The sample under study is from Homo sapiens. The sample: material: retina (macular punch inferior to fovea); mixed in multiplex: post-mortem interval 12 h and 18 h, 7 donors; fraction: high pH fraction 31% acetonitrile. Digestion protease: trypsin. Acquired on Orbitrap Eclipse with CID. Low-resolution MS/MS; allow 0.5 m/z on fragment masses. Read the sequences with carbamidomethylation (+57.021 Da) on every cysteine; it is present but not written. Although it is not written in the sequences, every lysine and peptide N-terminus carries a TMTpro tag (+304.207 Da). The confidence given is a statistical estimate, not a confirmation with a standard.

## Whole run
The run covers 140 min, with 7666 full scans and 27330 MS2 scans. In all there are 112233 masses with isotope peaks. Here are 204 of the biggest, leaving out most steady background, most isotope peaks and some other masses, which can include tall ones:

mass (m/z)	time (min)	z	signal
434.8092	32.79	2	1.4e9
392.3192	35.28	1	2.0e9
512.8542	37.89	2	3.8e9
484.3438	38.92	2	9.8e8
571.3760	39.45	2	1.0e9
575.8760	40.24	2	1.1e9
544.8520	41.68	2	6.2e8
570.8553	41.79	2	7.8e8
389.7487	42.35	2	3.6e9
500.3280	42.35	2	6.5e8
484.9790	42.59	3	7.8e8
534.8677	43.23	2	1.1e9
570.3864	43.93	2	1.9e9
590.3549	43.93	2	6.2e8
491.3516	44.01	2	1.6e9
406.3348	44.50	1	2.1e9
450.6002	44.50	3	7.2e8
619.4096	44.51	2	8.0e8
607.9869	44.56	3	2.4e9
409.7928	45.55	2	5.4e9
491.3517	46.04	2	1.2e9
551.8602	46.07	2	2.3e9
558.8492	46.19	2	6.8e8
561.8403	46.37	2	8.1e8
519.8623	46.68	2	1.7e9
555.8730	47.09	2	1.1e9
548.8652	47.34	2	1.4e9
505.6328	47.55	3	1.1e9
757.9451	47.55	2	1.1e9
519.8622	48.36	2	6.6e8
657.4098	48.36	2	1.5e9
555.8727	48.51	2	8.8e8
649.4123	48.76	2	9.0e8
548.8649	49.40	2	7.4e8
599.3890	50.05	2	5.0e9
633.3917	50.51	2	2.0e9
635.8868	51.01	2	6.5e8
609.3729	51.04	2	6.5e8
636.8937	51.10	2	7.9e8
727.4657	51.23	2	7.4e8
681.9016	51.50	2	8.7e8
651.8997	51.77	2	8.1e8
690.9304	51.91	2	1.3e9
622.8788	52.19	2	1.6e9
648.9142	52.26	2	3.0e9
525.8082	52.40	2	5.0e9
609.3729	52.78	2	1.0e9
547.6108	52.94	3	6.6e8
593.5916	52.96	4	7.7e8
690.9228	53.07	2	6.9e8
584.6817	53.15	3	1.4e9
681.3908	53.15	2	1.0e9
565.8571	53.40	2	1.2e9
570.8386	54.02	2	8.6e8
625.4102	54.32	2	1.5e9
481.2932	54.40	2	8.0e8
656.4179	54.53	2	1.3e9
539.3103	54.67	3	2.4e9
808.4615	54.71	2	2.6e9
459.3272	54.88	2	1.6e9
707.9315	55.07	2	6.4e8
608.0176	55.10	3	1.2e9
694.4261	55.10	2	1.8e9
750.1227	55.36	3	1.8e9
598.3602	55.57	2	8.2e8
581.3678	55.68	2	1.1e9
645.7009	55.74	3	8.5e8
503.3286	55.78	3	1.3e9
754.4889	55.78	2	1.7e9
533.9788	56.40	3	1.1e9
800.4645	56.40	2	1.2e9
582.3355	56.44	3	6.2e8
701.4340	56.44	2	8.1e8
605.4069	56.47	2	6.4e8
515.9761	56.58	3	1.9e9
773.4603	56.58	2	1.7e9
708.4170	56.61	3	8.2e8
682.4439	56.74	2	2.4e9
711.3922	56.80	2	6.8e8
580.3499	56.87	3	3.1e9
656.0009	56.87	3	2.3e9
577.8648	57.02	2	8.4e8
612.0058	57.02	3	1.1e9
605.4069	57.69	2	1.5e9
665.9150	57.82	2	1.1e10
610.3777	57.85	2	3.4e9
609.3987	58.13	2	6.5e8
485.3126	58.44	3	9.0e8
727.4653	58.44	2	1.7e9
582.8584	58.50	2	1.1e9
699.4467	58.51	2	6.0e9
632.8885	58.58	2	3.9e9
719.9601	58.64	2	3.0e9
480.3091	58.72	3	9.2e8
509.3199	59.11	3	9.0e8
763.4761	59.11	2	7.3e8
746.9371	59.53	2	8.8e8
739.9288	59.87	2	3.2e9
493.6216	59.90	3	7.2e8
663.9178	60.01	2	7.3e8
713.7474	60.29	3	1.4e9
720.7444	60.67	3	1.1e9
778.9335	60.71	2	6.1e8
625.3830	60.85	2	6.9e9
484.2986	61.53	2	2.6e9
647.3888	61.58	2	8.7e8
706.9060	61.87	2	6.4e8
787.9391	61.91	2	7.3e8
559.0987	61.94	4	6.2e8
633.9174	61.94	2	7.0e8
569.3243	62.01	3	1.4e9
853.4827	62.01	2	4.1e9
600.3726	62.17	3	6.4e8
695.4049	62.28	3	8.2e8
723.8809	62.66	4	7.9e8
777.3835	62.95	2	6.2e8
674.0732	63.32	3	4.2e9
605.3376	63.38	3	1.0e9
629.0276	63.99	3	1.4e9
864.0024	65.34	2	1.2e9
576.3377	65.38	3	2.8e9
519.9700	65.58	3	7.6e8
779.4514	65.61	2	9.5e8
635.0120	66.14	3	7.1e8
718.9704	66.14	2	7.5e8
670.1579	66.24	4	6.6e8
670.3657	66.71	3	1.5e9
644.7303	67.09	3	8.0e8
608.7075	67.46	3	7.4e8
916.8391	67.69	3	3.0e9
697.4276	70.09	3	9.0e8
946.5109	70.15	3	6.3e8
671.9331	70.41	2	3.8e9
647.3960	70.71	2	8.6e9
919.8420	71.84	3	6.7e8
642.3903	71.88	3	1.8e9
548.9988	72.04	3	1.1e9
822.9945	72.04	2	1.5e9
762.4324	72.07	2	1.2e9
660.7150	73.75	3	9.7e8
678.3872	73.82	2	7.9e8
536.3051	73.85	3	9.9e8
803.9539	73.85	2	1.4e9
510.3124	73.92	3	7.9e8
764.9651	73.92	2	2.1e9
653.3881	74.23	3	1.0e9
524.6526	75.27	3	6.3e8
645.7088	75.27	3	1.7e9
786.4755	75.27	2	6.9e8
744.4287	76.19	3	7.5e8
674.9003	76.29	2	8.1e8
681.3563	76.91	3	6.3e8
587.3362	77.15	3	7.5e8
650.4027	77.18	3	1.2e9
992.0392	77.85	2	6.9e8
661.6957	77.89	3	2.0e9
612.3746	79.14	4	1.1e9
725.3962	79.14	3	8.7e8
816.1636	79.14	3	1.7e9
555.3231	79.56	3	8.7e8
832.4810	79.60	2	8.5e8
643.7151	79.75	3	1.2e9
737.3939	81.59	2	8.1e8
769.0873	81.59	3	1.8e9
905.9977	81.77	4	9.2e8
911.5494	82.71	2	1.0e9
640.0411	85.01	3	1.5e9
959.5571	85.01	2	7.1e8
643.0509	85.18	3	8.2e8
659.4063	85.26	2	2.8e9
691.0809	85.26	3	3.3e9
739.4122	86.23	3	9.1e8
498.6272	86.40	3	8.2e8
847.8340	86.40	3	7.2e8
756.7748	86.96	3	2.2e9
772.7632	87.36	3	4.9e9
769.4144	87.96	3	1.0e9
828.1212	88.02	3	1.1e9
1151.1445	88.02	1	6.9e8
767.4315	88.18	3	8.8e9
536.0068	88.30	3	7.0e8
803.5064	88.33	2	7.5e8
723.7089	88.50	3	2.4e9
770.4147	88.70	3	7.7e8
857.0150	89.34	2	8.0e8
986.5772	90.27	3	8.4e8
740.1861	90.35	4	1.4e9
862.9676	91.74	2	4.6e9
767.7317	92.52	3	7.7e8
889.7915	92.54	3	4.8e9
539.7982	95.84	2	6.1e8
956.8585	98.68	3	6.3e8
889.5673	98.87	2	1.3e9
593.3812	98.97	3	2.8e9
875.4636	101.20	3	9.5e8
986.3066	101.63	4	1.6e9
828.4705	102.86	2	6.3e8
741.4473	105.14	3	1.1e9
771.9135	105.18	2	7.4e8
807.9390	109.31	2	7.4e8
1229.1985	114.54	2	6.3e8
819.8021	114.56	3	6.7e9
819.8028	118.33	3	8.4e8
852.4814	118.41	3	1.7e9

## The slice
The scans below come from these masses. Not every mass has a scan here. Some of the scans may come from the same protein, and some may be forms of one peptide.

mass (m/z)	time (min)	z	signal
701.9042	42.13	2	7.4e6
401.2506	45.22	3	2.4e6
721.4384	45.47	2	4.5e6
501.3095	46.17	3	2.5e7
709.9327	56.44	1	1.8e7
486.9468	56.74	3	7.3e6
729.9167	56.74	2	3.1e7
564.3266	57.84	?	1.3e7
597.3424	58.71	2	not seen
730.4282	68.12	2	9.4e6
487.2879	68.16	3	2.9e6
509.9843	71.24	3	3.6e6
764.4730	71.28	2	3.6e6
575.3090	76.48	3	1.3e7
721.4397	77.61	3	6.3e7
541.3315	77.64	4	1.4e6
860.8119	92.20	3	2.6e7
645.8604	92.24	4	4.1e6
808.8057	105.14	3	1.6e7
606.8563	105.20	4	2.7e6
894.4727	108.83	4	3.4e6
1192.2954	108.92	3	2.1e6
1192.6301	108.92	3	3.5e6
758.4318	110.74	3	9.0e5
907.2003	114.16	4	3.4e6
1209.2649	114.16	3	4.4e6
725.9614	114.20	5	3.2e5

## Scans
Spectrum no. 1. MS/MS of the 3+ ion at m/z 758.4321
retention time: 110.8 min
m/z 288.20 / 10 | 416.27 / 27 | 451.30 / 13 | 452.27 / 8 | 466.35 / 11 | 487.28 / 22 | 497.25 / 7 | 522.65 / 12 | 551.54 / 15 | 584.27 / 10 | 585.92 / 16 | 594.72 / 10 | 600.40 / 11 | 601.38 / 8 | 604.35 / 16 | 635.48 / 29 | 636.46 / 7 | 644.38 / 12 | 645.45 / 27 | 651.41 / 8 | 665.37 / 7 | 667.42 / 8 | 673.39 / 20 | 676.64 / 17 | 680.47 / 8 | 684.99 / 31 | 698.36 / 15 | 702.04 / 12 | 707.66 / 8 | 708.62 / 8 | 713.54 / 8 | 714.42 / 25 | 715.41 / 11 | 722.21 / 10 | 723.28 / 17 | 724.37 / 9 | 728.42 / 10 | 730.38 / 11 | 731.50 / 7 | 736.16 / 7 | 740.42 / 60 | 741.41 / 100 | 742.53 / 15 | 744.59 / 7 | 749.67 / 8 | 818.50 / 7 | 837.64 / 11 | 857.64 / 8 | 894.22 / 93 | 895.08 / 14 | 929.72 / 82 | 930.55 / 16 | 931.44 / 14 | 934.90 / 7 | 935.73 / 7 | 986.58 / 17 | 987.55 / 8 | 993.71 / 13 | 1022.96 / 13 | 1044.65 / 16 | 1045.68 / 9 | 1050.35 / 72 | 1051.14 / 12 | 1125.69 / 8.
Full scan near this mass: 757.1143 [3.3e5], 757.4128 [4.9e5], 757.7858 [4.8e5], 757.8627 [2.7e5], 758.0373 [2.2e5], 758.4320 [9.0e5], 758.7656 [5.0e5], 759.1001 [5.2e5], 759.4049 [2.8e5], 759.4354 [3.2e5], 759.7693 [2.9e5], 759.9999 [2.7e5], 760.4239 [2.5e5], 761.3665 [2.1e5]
Explained peaks:
mz,ion
288.20,y2 +LR
416.27,y3 +Q
487.28,y4 +A
600.40,y5 +L
728.42,y6 +Q
857.64,y7 +E
986.58,y8 +E
818.50,b5
1044.65,b7 +LI
644.38,b10^2+ +GSV
837.64,b13^2+ +EEQ
894.22,b14^2+ +L
929.72,b15^2+ +A
993.71,b16^2+ +Q
1050.35,b17^2+ +L
585.92,b9-H2O^2+
635.48,b10-H2O^2+
987.55,y8 isotope
1045.68,b7 isotope
Candidate: SQIQGLIGSVEEQLAQLR - 0.90
Source protein: Keratin, type I cytoskeletal 16 (KRT16, P08779) (or a close relative), a common contaminant

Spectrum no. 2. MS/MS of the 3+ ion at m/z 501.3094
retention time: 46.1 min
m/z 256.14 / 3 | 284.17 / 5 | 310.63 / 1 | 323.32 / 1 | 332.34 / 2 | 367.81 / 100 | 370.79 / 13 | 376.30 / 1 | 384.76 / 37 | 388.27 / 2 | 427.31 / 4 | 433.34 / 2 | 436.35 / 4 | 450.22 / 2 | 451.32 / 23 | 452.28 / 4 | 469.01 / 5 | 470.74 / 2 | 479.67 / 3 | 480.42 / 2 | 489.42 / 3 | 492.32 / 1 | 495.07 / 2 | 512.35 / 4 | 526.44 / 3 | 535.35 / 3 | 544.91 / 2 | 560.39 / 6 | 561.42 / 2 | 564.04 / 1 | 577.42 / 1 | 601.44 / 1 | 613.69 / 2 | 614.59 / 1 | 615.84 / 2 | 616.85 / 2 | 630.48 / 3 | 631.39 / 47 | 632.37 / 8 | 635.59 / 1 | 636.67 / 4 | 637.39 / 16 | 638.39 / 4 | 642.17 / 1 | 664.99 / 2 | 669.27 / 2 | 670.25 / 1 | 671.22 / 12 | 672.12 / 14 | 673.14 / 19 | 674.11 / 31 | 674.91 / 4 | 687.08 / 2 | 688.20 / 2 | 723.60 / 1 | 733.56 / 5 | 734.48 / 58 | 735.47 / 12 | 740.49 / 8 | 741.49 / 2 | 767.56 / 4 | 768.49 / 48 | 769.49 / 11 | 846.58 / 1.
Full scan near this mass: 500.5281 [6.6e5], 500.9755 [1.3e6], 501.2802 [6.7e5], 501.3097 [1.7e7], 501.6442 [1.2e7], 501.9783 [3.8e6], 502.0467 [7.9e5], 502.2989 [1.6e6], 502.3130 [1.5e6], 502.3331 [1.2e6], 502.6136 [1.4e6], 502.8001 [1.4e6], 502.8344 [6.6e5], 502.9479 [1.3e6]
Explained peaks:
mz,ion
451.32,y1 +K
637.39,y2 +W
734.48,y3 +P
367.81,y3^2+
436.35,y4^2+ +H
489.42,b2 +AL
560.39,b3 +A
631.39,b4 +A
768.49,b5 +H
384.76,b5^2+
526.44,b7^2+ +PW
452.28,y1 isotope
561.42,b3 isotope
632.37,b4 isotope
638.39,y2 isotope
735.47,y3 isotope
769.49,b5 isotope
Candidate: ALAAHPWK - 0.99
Source protein: Mitochondrial inner membrane protein Mpv17 (MPV17, P39210)

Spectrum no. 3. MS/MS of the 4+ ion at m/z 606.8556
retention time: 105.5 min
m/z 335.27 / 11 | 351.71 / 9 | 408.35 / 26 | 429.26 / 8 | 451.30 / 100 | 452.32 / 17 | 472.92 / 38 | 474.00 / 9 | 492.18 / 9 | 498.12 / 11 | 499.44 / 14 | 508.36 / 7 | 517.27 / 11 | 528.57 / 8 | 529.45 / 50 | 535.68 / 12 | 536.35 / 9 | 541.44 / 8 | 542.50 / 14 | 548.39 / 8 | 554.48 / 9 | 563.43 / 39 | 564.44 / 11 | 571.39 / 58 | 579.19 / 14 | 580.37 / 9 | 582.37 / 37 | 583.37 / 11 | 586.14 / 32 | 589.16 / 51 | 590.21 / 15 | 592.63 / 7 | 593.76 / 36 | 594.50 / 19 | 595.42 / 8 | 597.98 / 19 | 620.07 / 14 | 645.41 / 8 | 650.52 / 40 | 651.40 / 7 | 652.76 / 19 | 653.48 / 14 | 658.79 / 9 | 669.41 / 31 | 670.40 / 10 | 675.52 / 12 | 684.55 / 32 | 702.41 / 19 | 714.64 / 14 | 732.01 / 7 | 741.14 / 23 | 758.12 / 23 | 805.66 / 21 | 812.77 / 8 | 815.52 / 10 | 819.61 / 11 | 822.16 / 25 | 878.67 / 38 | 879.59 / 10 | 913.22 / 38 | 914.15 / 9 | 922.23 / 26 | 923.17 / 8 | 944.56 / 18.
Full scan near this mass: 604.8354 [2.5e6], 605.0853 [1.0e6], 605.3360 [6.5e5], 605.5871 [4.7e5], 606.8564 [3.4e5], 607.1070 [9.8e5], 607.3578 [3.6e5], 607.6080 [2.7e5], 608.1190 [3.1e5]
Explained peaks:
mz,ion
451.30,y1 +K
582.37,y2 +M
669.41,y3 +S
335.27,y3^2+
563.43,y7^2+
620.07,y8^2+ +L
684.55,y9^2+ +E
741.14,y10^2+ +I
805.66,y11^2+ +E
517.27,b2 +VL
645.41,b3 +Q
702.41,b4 +G
815.52,b5 +L
944.56,b6 +E
593.76,b8^2+ +IE
650.52,b9^2+ +L
714.64,b10^2+ +Q
758.12,b11^2+ +S
822.16,b12^2+ +Q
878.67,b13^2+ +L
922.23,b14^2+ +S
732.01,y10-H2O^2+
913.22,b14-H2O^2+
499.44,y6^2+ or b2-H2O
452.32,y1 isotope
583.37,y2 isotope
670.40,y3 isotope
Candidate: VLQGLEIELQSQLSMK - 0.99
Source protein: Keratin, type I cytoskeletal 16 (KRT16, P08779) (or a close relative), a common contaminant

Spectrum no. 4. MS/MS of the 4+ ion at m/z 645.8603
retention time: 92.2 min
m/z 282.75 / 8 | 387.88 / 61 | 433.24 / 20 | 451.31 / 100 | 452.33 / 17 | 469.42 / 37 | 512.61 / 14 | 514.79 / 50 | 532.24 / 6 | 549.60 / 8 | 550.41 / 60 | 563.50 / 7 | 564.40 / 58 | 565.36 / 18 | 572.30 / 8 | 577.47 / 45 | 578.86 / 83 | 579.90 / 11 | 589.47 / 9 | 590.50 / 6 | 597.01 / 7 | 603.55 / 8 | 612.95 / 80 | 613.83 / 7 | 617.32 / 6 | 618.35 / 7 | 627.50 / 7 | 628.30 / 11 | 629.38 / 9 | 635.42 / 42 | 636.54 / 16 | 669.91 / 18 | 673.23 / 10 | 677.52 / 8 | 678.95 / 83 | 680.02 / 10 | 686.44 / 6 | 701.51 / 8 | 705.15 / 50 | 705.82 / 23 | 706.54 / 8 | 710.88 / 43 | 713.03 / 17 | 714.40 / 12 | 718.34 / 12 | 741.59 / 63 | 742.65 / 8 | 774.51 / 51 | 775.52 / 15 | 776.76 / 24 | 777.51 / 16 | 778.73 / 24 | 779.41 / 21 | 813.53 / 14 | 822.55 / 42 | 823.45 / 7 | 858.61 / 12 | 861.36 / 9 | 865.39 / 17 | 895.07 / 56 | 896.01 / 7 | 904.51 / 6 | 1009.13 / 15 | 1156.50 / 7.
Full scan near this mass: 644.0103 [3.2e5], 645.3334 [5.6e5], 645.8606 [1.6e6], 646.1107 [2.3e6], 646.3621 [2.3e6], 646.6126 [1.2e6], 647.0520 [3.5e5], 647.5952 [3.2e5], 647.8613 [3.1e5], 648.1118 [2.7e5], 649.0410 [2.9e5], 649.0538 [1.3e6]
Explained peaks:
mz,ion
451.31,y1 +K
564.40,y2 +I
282.75,y2^2+
677.52,y3 +I
774.51,y4 +P
387.88,y4^2+
469.42,y5^2+ +Y
577.47,y7^2+ +ES
612.95,y8^2+ +A
713.03,y10^2+ +LS
741.59,y11^2+ +G
776.76,y12^2+ +A
858.61,y13^2+ +Y
718.34,b4
865.39,b5 +F
1156.50,b8 +YAG
635.42,b9^2+ +L
678.95,b10^2+ +S
714.40,b11^2+ +A
778.73,b12^2+ +E
822.55,b13^2+ +S
1009.13,b16^2+ +YPI
572.30,b3-H2O
669.91,b10-H2O^2+
813.53,b13-H2O^2+
895.07,b14-H2O^2+
433.24,y1-H2O or b5^2+
452.33,y1 isotope
565.36,y2 isotope
775.52,y4 isotope
Candidate: DLGQFYAGLSAESYPIIK - 0.99
Source protein: EPM2A-interacting protein 1 (EPM2AIP1, Q7L775)

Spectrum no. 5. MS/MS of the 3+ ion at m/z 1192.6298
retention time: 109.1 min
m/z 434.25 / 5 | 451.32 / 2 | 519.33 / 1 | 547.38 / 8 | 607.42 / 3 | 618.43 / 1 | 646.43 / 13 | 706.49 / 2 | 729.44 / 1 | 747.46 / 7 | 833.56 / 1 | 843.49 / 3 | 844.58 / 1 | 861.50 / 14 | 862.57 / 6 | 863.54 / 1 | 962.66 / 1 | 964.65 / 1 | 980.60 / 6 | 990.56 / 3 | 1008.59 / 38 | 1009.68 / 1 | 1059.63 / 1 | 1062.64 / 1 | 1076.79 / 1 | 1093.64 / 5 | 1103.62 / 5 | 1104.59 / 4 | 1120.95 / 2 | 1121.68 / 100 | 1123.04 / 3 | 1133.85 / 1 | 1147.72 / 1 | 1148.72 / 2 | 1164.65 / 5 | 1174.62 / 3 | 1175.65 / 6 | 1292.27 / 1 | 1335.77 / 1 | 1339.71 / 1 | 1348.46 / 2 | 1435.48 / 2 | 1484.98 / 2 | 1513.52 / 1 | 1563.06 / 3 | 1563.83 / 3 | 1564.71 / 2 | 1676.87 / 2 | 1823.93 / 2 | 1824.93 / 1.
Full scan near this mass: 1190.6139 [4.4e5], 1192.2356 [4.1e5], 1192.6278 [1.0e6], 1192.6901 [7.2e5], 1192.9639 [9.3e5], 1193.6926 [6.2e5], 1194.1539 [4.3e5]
Explained peaks:
mz,ion
451.32,y1 +K
607.42,y3 +GV
706.49,y4 +V
1120.95,y19^2+
1059.63,b8
1823.93,b14
434.25,y1-NH3
1103.62,b18-H2O^2+
1824.93,b14 isotope
Candidate: ASPGNLSQFEDILFGNNDMSASIGVVGVK selected as M+1 - 0.90
Source protein: DNA mismatch repair protein Msh2 (MSH2, P43246)

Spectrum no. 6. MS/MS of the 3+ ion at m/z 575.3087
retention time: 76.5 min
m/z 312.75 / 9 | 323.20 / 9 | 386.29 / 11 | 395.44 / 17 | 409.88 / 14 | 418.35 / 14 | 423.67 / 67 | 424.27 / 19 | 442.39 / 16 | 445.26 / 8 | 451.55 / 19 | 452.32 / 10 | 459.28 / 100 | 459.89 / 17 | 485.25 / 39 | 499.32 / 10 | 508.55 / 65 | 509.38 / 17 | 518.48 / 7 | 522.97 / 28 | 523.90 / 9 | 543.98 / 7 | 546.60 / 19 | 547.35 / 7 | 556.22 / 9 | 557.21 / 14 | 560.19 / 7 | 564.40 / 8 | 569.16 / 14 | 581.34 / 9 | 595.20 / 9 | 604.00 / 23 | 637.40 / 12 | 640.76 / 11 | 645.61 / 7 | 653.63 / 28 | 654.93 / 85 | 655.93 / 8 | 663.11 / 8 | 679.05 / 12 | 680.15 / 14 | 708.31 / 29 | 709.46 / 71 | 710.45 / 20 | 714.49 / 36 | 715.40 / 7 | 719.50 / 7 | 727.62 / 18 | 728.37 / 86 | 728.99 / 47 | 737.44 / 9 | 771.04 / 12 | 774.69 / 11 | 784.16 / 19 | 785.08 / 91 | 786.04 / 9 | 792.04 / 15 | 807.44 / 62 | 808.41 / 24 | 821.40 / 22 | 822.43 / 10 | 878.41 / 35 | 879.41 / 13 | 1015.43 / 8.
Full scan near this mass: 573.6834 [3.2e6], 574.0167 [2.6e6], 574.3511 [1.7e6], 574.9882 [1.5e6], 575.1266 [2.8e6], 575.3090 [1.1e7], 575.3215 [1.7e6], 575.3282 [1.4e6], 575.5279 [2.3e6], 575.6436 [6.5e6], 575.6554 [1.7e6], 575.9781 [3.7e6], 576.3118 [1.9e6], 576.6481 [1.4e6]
Explained peaks:
mz,ion
708.31,y5
807.44,y6 +V
878.41,y7 +A
1015.43,y8 +H
508.55,y8^2+
418.35,b1 +L
581.34,b2 +Y
709.46,b3 +Q
423.67,b4^2+ +H
459.28,b5^2+ +A
654.93,b8^2+ +VEY
728.37,b9^2+ +F
785.08,b10^2+ +L
719.50,b9-H2O^2+
710.45,b3 isotope
808.41,y6 isotope
879.41,y7 isotope
Candidate: LYQHAVEYFLH - 0.99
Source protein: Vacuolar protein sorting-associated protein 4A (VPS4A, Q9UN37)

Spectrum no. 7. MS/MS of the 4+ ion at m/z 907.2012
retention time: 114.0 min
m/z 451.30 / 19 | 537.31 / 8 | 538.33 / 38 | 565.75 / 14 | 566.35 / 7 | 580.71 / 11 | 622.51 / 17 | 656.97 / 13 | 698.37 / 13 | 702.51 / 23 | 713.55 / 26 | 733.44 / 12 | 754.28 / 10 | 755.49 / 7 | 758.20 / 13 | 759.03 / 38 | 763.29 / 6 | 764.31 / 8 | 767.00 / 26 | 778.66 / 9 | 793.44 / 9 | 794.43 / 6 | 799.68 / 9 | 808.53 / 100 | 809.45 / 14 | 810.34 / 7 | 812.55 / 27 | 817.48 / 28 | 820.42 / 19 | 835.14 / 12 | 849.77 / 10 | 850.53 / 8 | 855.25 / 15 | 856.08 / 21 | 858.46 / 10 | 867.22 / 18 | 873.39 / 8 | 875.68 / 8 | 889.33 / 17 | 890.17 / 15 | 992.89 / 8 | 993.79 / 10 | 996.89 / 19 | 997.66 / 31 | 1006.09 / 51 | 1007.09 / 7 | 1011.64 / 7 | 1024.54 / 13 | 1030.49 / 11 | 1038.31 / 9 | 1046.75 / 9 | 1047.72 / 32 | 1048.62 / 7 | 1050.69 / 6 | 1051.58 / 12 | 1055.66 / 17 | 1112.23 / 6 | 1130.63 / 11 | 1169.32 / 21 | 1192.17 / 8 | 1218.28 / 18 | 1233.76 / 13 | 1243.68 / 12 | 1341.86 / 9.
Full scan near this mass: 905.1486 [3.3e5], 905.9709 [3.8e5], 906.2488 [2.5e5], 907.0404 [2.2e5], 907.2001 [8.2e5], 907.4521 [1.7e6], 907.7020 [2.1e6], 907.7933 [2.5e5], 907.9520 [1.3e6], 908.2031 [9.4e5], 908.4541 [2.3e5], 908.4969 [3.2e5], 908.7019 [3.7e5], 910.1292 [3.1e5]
Explained peaks:
mz,ion
451.30,y1 +K
538.33,y2 +S
698.37,y3 +C
812.55,y4 +N
537.31,y6^2+ +FN
767.00,y10^2+
817.48,y11^2+ +T
867.22,y12^2+ +V
1006.09,y14^2+ +YD
1055.66,y15^2+ +V
1112.23,y16^2+ +L
1192.17,y17^2+ +C
733.44,b3 +LWE
820.42,b4 +S
1130.63,b7 +PNV
1243.68,b8 +L
759.03,b10^2+ +CL
808.53,b11^2+ +V
1047.72,b15^2+
1169.32,b17^2+ +NE
1233.76,b18^2+ +E
1341.86,b20-H2O^2+
996.89,b14^2+ or y14-H2O^2+
Candidate: LWESPNVLCLVYDVTNEESFNNCSK - 0.99
Source protein: Intraflagellar transport protein 27 homolog (IFT27, Q9BW83)

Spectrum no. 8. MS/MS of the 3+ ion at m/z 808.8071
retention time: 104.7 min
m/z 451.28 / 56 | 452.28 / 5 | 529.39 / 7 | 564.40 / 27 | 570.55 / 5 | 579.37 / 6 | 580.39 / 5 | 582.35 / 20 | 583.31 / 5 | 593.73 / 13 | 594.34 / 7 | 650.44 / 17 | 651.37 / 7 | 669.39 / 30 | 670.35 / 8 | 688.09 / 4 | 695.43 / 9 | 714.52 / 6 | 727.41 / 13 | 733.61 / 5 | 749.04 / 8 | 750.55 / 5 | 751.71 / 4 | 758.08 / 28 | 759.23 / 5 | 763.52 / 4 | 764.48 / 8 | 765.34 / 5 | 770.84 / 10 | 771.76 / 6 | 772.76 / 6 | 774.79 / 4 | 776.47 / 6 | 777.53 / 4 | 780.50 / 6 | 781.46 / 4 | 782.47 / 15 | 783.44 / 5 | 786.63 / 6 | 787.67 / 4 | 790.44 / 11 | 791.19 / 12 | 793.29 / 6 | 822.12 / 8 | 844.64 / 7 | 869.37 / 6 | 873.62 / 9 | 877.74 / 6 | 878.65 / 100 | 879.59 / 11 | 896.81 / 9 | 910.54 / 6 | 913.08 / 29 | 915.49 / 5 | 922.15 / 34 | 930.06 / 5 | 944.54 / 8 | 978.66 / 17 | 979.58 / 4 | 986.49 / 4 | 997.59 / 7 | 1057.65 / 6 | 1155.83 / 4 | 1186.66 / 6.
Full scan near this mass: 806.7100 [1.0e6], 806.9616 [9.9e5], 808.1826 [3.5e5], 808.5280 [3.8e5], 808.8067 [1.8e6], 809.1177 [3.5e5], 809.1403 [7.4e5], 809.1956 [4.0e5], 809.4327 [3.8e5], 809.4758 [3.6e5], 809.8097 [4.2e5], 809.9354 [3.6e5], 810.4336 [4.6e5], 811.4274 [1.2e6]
The same neutral mass as scan 3, at another charge. Shared peaks include scan 3's b8^2+, b9^2+, b11^2+, b13^2+, b14^2+, y1, y2 and y3.
Explained peaks:
mz,ion
451.28,y1 +K
582.35,y2 +M
669.39,y3 +S
782.47,y4 +L
910.54,y5 +Q
997.59,y6 +S
944.54,b6
1057.65,b7 +I
1186.66,b8 +E
593.73,b8^2+
650.44,b9^2+ +L
758.08,b11^2+ +QS
878.65,b13^2+ +QL
922.15,b14^2+ +S
564.40,y2-H2O
764.48,y4-H2O
913.08,b14-H2O^2+
978.66,b15-H2O^2+
452.28,y1 isotope
583.31,y2 isotope
670.35,y3 isotope
765.34,y4-H2O isotope
783.44,y4 isotope
Candidate: VLQGLEIELQSQLSMK - 0.99
Source protein: Keratin, type I cytoskeletal 16 (KRT16, P08779) (or a close relative), a common contaminant

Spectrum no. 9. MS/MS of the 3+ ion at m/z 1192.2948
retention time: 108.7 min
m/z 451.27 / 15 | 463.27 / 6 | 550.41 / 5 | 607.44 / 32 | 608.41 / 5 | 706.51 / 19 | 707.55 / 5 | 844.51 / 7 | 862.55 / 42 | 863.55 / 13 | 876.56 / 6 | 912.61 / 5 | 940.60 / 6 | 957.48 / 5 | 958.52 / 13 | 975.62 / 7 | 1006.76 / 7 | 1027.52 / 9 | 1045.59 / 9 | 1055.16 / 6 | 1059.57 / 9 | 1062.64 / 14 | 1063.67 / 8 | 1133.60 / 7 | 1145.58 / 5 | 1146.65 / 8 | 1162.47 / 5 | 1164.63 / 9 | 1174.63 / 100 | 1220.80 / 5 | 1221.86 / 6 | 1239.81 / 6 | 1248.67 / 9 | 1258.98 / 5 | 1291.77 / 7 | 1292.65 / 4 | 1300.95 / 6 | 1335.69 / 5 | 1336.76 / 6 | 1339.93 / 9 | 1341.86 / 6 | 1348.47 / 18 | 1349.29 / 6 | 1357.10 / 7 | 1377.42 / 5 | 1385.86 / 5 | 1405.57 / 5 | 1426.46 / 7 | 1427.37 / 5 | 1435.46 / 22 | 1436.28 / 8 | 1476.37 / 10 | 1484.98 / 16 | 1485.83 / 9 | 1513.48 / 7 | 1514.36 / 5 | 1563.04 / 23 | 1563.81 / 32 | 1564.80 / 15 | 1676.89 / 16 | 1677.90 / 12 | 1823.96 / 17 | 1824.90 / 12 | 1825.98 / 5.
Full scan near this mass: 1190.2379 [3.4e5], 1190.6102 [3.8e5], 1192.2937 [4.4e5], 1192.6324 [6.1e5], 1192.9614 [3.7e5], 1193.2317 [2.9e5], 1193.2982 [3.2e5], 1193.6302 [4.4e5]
Explained peaks:
mz,ion
451.27,y1 +K
550.41,y2 +V
607.44,y3 +G
706.51,y4 +V
862.55,y6 +GV
975.62,y7 +I
1062.64,y8 +S
1133.60,y9 +A
1220.80,y10 +S
876.56,y15^2+
1006.76,y17^2+ +LF
463.27,b2 +AS
844.51,b6
1059.57,b8 +SQ
1335.69,b10 +FE
1563.81,b12 +DI
1676.89,b13 +L
1823.96,b14 +F
912.61,b14^2+
1055.16,b17^2+ +GNN
1385.86,b24^2+
1435.46,b25^2+ +V
1484.98,b26^2+ +V
1513.48,b27^2+ +G
1563.04,b28^2+ +V
1045.59,y8-NH3
1291.77,b22-H2O^2+
608.41,y3 isotope
707.55,y4 isotope
863.55,y6 isotope
1063.67,y8 isotope
1336.76,b10 isotope
1564.80,b12 isotope
1677.90,b13 isotope
1824.90,b14 isotope
Candidate: ASPGNLSQFEDILFGNNDMSASIGVVGVK - 0.99
Source protein: DNA mismatch repair protein Msh2 (MSH2, P43246)

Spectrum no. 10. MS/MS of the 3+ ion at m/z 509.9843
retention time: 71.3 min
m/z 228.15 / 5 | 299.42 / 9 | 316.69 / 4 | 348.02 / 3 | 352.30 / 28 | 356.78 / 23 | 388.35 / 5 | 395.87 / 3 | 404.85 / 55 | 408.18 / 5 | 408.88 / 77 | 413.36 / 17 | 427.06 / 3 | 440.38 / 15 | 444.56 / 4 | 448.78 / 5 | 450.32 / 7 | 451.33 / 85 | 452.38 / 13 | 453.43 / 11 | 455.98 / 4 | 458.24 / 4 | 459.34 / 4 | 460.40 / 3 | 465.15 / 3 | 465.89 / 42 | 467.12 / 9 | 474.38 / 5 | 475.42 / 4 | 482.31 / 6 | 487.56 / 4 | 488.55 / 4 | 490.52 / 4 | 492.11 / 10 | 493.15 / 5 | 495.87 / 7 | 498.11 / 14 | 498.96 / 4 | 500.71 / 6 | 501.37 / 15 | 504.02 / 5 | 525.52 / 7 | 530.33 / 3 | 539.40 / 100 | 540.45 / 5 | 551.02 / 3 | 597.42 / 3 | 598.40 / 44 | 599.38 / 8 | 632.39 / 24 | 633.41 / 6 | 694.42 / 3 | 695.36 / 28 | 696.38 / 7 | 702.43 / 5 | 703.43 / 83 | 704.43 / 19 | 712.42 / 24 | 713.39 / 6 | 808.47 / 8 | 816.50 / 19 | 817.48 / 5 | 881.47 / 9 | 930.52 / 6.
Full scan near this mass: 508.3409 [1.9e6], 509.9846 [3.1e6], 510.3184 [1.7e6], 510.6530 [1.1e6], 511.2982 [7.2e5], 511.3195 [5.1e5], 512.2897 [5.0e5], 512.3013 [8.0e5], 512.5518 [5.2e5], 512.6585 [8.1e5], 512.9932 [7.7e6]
Explained peaks:
mz,ion
451.33,y1 +K
598.40,y2 +F
712.42,y3 +N
356.78,y3^2+
413.36,y4^2+ +L
448.78,y5^2+ +A
632.39,b3 +DVI
703.43,b4 +A
352.30,b4^2+
816.50,b5 +L
408.88,b5^2+
930.52,b6 +N
465.89,b6^2+
539.40,b7^2+ +F
694.42,y3-H2O
695.36,y3-NH3
808.47,y4-NH3
501.37,b2-H2O
452.38,y1 isotope
599.38,y2 isotope
633.41,b3 isotope
696.38,y3-NH3 isotope
704.43,b4 isotope
713.39,y3 isotope
817.48,b5 isotope
Candidate: DVIALNFK - 0.99
Source protein: Contactin-associated protein-like 2 (CNTNAP2, Q9UHC6)

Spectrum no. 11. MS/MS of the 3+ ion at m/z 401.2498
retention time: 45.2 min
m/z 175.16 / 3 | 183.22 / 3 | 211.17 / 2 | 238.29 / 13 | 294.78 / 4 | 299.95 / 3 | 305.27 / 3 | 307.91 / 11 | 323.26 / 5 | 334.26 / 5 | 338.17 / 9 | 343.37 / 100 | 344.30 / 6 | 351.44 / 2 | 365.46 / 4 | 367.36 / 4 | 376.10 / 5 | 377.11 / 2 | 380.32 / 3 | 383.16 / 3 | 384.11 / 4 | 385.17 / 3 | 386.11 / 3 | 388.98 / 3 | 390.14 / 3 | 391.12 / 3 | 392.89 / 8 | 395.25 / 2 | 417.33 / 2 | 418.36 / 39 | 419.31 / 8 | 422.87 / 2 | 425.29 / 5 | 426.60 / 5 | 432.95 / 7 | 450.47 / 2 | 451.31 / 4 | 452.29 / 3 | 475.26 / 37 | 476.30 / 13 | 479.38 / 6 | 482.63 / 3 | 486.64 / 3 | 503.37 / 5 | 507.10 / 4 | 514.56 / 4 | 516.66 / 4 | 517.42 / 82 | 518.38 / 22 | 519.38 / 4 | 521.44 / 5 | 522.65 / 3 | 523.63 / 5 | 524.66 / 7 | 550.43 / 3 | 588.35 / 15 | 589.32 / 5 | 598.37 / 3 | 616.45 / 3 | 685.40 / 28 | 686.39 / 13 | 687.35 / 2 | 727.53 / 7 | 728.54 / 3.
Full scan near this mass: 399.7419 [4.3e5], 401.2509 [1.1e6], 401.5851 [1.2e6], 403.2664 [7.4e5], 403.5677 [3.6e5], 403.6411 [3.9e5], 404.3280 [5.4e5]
Explained peaks:
mz,ion
175.16,y1 +R
338.17,y2 +Y
475.26,y3 +H
238.29,y3^2+
588.35,y4 +L
685.40,y5 +P
343.37,y5^2+
392.89,y6^2+ +V
418.36,b1 +L
517.42,b2 +V
307.91,b3^2+ +P
727.53,b4 +L
419.31,b1 isotope
476.30,y3 isotope
518.38,b2 isotope
589.32,y4 isotope
686.39,y5 isotope
728.54,b4 isotope
Candidate: LVPLHYR - 0.99
Source protein: Mitochondrial inner membrane protein Mpv17 (MPV17, P39210)

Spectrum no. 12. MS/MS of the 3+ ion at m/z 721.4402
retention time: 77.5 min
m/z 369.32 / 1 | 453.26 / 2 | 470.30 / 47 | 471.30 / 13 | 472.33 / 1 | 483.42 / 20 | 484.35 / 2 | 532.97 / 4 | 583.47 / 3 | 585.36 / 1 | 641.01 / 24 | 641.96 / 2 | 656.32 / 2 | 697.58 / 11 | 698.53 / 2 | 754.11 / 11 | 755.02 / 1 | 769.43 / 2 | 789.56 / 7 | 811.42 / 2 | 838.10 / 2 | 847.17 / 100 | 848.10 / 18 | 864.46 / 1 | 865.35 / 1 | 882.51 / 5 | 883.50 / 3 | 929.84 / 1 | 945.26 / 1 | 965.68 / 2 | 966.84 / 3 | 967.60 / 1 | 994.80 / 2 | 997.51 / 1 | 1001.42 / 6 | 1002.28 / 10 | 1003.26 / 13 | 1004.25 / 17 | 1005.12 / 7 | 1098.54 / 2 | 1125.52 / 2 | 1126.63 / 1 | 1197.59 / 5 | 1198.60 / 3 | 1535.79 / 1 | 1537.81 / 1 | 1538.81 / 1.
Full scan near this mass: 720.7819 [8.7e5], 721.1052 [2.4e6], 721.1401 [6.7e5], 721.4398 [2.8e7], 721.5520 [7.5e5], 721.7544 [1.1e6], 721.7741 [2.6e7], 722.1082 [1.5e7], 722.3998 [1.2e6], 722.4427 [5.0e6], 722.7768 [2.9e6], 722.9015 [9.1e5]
Explained peaks:
mz,ion
470.30,y4
656.32,y6 +AD
769.43,y7 +L
882.51,y8 +L
997.51,y9 +D
1197.59,y11 +VT
965.68,b3 +KLD
483.42,b3^2+
532.97,b4^2+ +V
583.47,b5^2+ +T
641.01,b6^2+ +D
697.58,b7^2+ +L
754.11,b8^2+ +L
789.56,b9^2+ +A
847.17,b10^2+ +D
994.80,b13^2+ +PVV
838.10,b10-H2O^2+
471.30,y4 isotope
883.50,y8 isotope
1198.60,y11 isotope
Candidate: KLDVTDLLADPVVR - 0.99
Source protein: Stearoyl-CoA desaturase 5 (SCD5, Q86SK9)

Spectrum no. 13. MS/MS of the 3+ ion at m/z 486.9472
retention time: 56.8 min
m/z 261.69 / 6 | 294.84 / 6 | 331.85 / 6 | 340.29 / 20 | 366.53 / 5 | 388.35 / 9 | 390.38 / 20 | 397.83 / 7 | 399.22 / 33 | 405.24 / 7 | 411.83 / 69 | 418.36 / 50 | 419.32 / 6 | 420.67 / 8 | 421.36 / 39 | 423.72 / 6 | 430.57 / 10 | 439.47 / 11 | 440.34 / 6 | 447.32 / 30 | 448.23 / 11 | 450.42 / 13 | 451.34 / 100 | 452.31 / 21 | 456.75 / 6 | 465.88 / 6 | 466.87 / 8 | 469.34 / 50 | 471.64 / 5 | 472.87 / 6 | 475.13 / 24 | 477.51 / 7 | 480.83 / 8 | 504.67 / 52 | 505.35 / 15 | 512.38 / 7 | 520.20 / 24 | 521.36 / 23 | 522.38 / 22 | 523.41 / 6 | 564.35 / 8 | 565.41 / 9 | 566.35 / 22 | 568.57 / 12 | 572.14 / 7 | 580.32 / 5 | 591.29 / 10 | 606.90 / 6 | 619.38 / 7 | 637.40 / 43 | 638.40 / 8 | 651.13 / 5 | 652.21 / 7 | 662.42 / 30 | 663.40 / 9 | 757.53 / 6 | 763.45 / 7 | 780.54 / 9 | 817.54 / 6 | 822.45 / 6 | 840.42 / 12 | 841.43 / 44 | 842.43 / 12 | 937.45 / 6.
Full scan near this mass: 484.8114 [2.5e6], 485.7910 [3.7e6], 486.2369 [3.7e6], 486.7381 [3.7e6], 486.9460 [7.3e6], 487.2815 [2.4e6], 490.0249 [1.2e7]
Explained peaks:
mz,ion
451.34,y1 +K
522.38,y2 +A
261.69,y2^2+
637.40,y3 +D
399.22,y4^2+ +C
472.87,y5^2+ +F
418.36,b1 +I
662.42,b3 +PF
822.45,b4 +C
411.83,b4^2+
937.45,b5 +D
469.34,b5^2+
504.67,b6^2+ +A
619.38,y3-H2O
390.38,a1 or y4-H2O^2+
419.32,b1 isotope
452.31,y1 isotope
523.41,y2 isotope
638.40,y3 isotope
663.40,b3 isotope
Candidate: IPFCDAK - 0.99
Source protein: Stearoyl-CoA desaturase 5 (SCD5, Q86SK9)

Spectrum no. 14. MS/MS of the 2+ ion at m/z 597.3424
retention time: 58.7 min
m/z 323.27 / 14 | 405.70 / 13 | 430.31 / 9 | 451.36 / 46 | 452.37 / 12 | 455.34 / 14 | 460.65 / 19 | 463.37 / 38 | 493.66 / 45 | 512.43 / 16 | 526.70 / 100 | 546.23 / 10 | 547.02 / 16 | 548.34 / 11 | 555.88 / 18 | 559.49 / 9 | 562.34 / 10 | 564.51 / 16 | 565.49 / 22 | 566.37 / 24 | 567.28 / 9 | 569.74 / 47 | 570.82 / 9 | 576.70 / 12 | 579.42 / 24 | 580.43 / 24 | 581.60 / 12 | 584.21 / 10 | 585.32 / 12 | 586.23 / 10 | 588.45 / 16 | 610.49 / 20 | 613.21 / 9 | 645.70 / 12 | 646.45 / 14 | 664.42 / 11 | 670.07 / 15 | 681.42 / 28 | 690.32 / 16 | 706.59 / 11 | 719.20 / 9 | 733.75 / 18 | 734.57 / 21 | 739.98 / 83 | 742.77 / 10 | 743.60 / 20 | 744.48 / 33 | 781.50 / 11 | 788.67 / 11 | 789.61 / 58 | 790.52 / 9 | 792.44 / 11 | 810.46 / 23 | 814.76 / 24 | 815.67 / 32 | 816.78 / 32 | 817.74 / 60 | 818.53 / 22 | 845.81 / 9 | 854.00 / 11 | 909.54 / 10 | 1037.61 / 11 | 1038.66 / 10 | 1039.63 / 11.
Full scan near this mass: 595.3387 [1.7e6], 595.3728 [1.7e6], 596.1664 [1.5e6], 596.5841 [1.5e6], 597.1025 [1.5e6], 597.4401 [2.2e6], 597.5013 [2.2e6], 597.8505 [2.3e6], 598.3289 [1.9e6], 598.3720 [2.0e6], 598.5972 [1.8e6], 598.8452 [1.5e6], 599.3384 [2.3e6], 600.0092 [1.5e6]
Explained peaks: -
Candidate: none found

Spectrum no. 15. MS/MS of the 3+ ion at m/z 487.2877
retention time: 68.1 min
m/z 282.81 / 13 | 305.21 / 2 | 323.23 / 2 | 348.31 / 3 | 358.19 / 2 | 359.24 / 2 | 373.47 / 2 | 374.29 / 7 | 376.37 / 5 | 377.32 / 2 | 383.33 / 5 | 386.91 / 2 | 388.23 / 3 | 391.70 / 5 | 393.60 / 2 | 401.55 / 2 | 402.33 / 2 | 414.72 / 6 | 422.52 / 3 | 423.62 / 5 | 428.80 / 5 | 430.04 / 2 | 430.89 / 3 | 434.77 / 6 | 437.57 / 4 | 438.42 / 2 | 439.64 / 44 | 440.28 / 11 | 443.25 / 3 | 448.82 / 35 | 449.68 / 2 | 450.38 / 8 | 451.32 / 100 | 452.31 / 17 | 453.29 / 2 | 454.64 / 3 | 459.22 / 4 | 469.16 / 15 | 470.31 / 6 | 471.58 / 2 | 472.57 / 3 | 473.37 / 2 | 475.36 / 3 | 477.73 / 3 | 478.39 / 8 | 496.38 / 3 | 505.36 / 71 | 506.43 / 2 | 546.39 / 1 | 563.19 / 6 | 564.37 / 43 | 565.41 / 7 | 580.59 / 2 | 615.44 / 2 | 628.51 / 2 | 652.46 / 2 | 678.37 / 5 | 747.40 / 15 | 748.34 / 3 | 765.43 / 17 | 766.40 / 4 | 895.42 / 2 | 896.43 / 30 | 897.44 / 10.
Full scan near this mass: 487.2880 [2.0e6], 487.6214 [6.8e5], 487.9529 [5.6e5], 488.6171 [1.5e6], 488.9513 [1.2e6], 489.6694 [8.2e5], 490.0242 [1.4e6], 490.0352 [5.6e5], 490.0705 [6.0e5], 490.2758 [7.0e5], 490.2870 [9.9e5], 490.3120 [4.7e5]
Explained peaks:
mz,ion
451.32,y1 +K
564.37,y2 +I
282.81,y2^2+
765.43,b4
896.43,b5 +M
747.40,b4-H2O
748.34,b4-H2O isotope
897.44,b5 isotope
Candidate: M[+15.9949]LEAMIK - 0.99
Source protein: MICAL-like protein 1 (MICALL1, Q8N3F8)

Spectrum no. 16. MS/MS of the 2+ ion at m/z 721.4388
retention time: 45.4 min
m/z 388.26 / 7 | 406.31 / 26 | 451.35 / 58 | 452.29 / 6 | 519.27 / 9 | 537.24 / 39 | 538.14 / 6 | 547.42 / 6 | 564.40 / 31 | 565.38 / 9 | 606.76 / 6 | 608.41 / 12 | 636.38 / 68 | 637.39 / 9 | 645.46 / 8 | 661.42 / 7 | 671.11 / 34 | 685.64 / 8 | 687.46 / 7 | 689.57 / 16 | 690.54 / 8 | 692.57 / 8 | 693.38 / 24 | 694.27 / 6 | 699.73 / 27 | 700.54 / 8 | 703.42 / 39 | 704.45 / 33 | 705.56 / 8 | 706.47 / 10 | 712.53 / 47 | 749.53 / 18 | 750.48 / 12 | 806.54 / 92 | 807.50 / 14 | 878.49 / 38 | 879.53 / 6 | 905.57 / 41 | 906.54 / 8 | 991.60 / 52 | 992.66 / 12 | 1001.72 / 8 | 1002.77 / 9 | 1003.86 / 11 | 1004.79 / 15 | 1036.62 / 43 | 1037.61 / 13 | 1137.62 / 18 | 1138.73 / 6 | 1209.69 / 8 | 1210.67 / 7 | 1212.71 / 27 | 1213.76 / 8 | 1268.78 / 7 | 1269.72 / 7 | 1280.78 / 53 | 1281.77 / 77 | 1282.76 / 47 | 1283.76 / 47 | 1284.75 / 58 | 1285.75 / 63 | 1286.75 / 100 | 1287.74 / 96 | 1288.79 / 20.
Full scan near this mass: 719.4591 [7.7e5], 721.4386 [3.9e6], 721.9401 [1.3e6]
Explained peaks:
mz,ion
451.35,y1 +K
564.40,y2 +L
692.57,y3 +Q
749.53,y4 +G
806.54,y5 +G
905.57,y6 +V
1036.62,y7 +M
406.31,b1 +T
537.24,b2 +M
636.38,b3 +V
693.38,b4 +G
878.49,b6 +GQ
991.60,b7 +L
547.42,y2-NH3
519.27,b2-H2O
608.41,a3
712.53,precursor-H2O^2+
452.29,y1 isotope
538.14,b2 isotope
565.38,y2 isotope
637.39,b3 isotope
694.27,b4 isotope
807.50,y5 isotope
879.53,b6 isotope
906.54,y6 isotope
992.66,b7 isotope
1037.61,y7 isotope
Candidate: TMVGGQLK - 0.99
Source protein: Complexin-3 (CPLX3, Q8WVH0)

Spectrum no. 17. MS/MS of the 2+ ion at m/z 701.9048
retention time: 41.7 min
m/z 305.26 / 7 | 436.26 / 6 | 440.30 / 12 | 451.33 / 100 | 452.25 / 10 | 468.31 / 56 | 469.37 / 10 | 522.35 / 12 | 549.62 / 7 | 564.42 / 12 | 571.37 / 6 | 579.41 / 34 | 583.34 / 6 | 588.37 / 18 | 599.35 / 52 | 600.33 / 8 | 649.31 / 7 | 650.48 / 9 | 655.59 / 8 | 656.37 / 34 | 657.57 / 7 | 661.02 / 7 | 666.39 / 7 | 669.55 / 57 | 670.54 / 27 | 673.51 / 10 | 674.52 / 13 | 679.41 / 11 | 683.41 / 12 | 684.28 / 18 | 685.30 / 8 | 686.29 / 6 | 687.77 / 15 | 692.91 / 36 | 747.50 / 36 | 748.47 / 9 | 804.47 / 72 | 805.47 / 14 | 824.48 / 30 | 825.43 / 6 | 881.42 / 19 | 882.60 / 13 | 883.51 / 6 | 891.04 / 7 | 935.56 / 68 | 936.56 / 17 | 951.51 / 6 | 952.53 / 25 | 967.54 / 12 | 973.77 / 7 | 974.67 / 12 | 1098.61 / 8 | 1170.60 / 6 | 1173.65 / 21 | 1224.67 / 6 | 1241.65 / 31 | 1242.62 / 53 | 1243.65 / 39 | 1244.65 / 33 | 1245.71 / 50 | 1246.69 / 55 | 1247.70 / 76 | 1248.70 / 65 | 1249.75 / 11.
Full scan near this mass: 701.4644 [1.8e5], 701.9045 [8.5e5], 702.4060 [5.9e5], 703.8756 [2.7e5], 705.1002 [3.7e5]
Explained peaks:
mz,ion
451.33,y1 +K
522.35,y2 +A
579.41,y3 +G
650.48,y4 +A
747.50,y5 +P
804.47,y6 +G
935.56,y7 +M
468.31,b1 +Y
599.35,b2 +M
656.37,b3 +G
824.48,b5 +PA
881.42,b6 +G
952.53,b7 +A
440.30,a1
571.37,a2
692.91,precursor-H2O^2+
452.25,y1 isotope
469.37,b1 isotope
600.33,b2 isotope
657.57,b3 isotope
748.47,y5 isotope
805.47,y6 isotope
825.43,b5 isotope
882.60,b6 isotope
936.56,y7 isotope
Candidate: YMGPAGAK - 0.99
Source protein: DNA mismatch repair protein Msh2 (MSH2, P43246)

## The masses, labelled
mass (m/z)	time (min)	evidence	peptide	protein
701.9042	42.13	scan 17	YMGPAGAK	MSH2
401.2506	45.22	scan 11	LVPLHYR	MPV17
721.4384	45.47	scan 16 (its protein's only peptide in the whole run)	TMVGGQLK	CPLX3 (rests on one peptide)
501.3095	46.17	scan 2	ALAAHPWK	MPV17
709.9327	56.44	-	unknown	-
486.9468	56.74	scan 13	IPFCDAK	SCD5
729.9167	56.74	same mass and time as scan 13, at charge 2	IPFCDAK	SCD5
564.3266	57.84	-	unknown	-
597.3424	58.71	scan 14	unknown	-
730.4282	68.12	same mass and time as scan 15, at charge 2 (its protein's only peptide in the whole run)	M[+15.9949]LEAMIK	MICALL1 (rests on one peptide)
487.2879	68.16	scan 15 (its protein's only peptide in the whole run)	M[+15.9949]LEAMIK	MICALL1 (rests on one peptide)
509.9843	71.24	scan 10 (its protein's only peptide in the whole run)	DVIALNFK	CNTNAP2 (rests on one peptide)
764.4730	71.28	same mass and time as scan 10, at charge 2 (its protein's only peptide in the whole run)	DVIALNFK	CNTNAP2 (rests on one peptide)
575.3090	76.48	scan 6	LYQHAVEYFLH	VPS4A
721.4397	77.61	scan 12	KLDVTDLLADPVVR	SCD5
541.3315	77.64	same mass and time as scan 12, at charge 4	KLDVTDLLADPVVR	SCD5
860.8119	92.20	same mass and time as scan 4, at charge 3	DLGQFYAGLSAESYPIIK	EPM2AIP1
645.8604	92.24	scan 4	DLGQFYAGLSAESYPIIK	EPM2AIP1
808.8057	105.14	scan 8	VLQGLEIELQSQLSMK	KRT16 (or a close relative), a contaminant
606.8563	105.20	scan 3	VLQGLEIELQSQLSMK	KRT16 (or a close relative), a contaminant
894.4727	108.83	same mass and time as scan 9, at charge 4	ASPGNLSQFEDILFGNNDMSASIGVVGVK	MSH2
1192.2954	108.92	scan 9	ASPGNLSQFEDILFGNNDMSASIGVVGVK	MSH2
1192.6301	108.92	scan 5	ASPGNLSQFEDILFGNNDMSASIGVVGVK selected as M+1	MSH2
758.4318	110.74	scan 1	SQIQGLIGSVEEQLAQLR	KRT16 (or a close relative), a contaminant
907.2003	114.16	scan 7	LWESPNVLCLVYDVTNEESFNNCSK	IFT27
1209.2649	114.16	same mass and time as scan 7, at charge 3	LWESPNVLCLVYDVTNEESFNNCSK	IFT27
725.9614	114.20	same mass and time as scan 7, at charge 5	LWESPNVLCLVYDVTNEESFNNCSK	IFT27

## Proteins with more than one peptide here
- Scans 1, 3 and 8: 2 peptides of Keratin, type I cytoskeletal 16 (KRT16, P08779), a common contaminant. These scans cover residues 339-354 and 373-390 of its 473 residues. 1 of the peptides could also come from a close relative.
- Scans 2 and 11: 2 peptides of Mitochondrial inner membrane protein Mpv17 (MPV17, P39210). These scans cover residues 10-17 and 148-154 of its 176 residues.
- Scans 5, 9 and 17: 2 peptides of DNA mismatch repair protein Msh2 (MSH2, P43246). These scans cover residues 66-73 and 123-151 of its 934 residues.
- Scans 12 and 13: 2 peptides of Stearoyl-CoA desaturase 5 (SCD5, Q86SK9). These scans cover residues 11-17 and 173-186 of its 330 residues.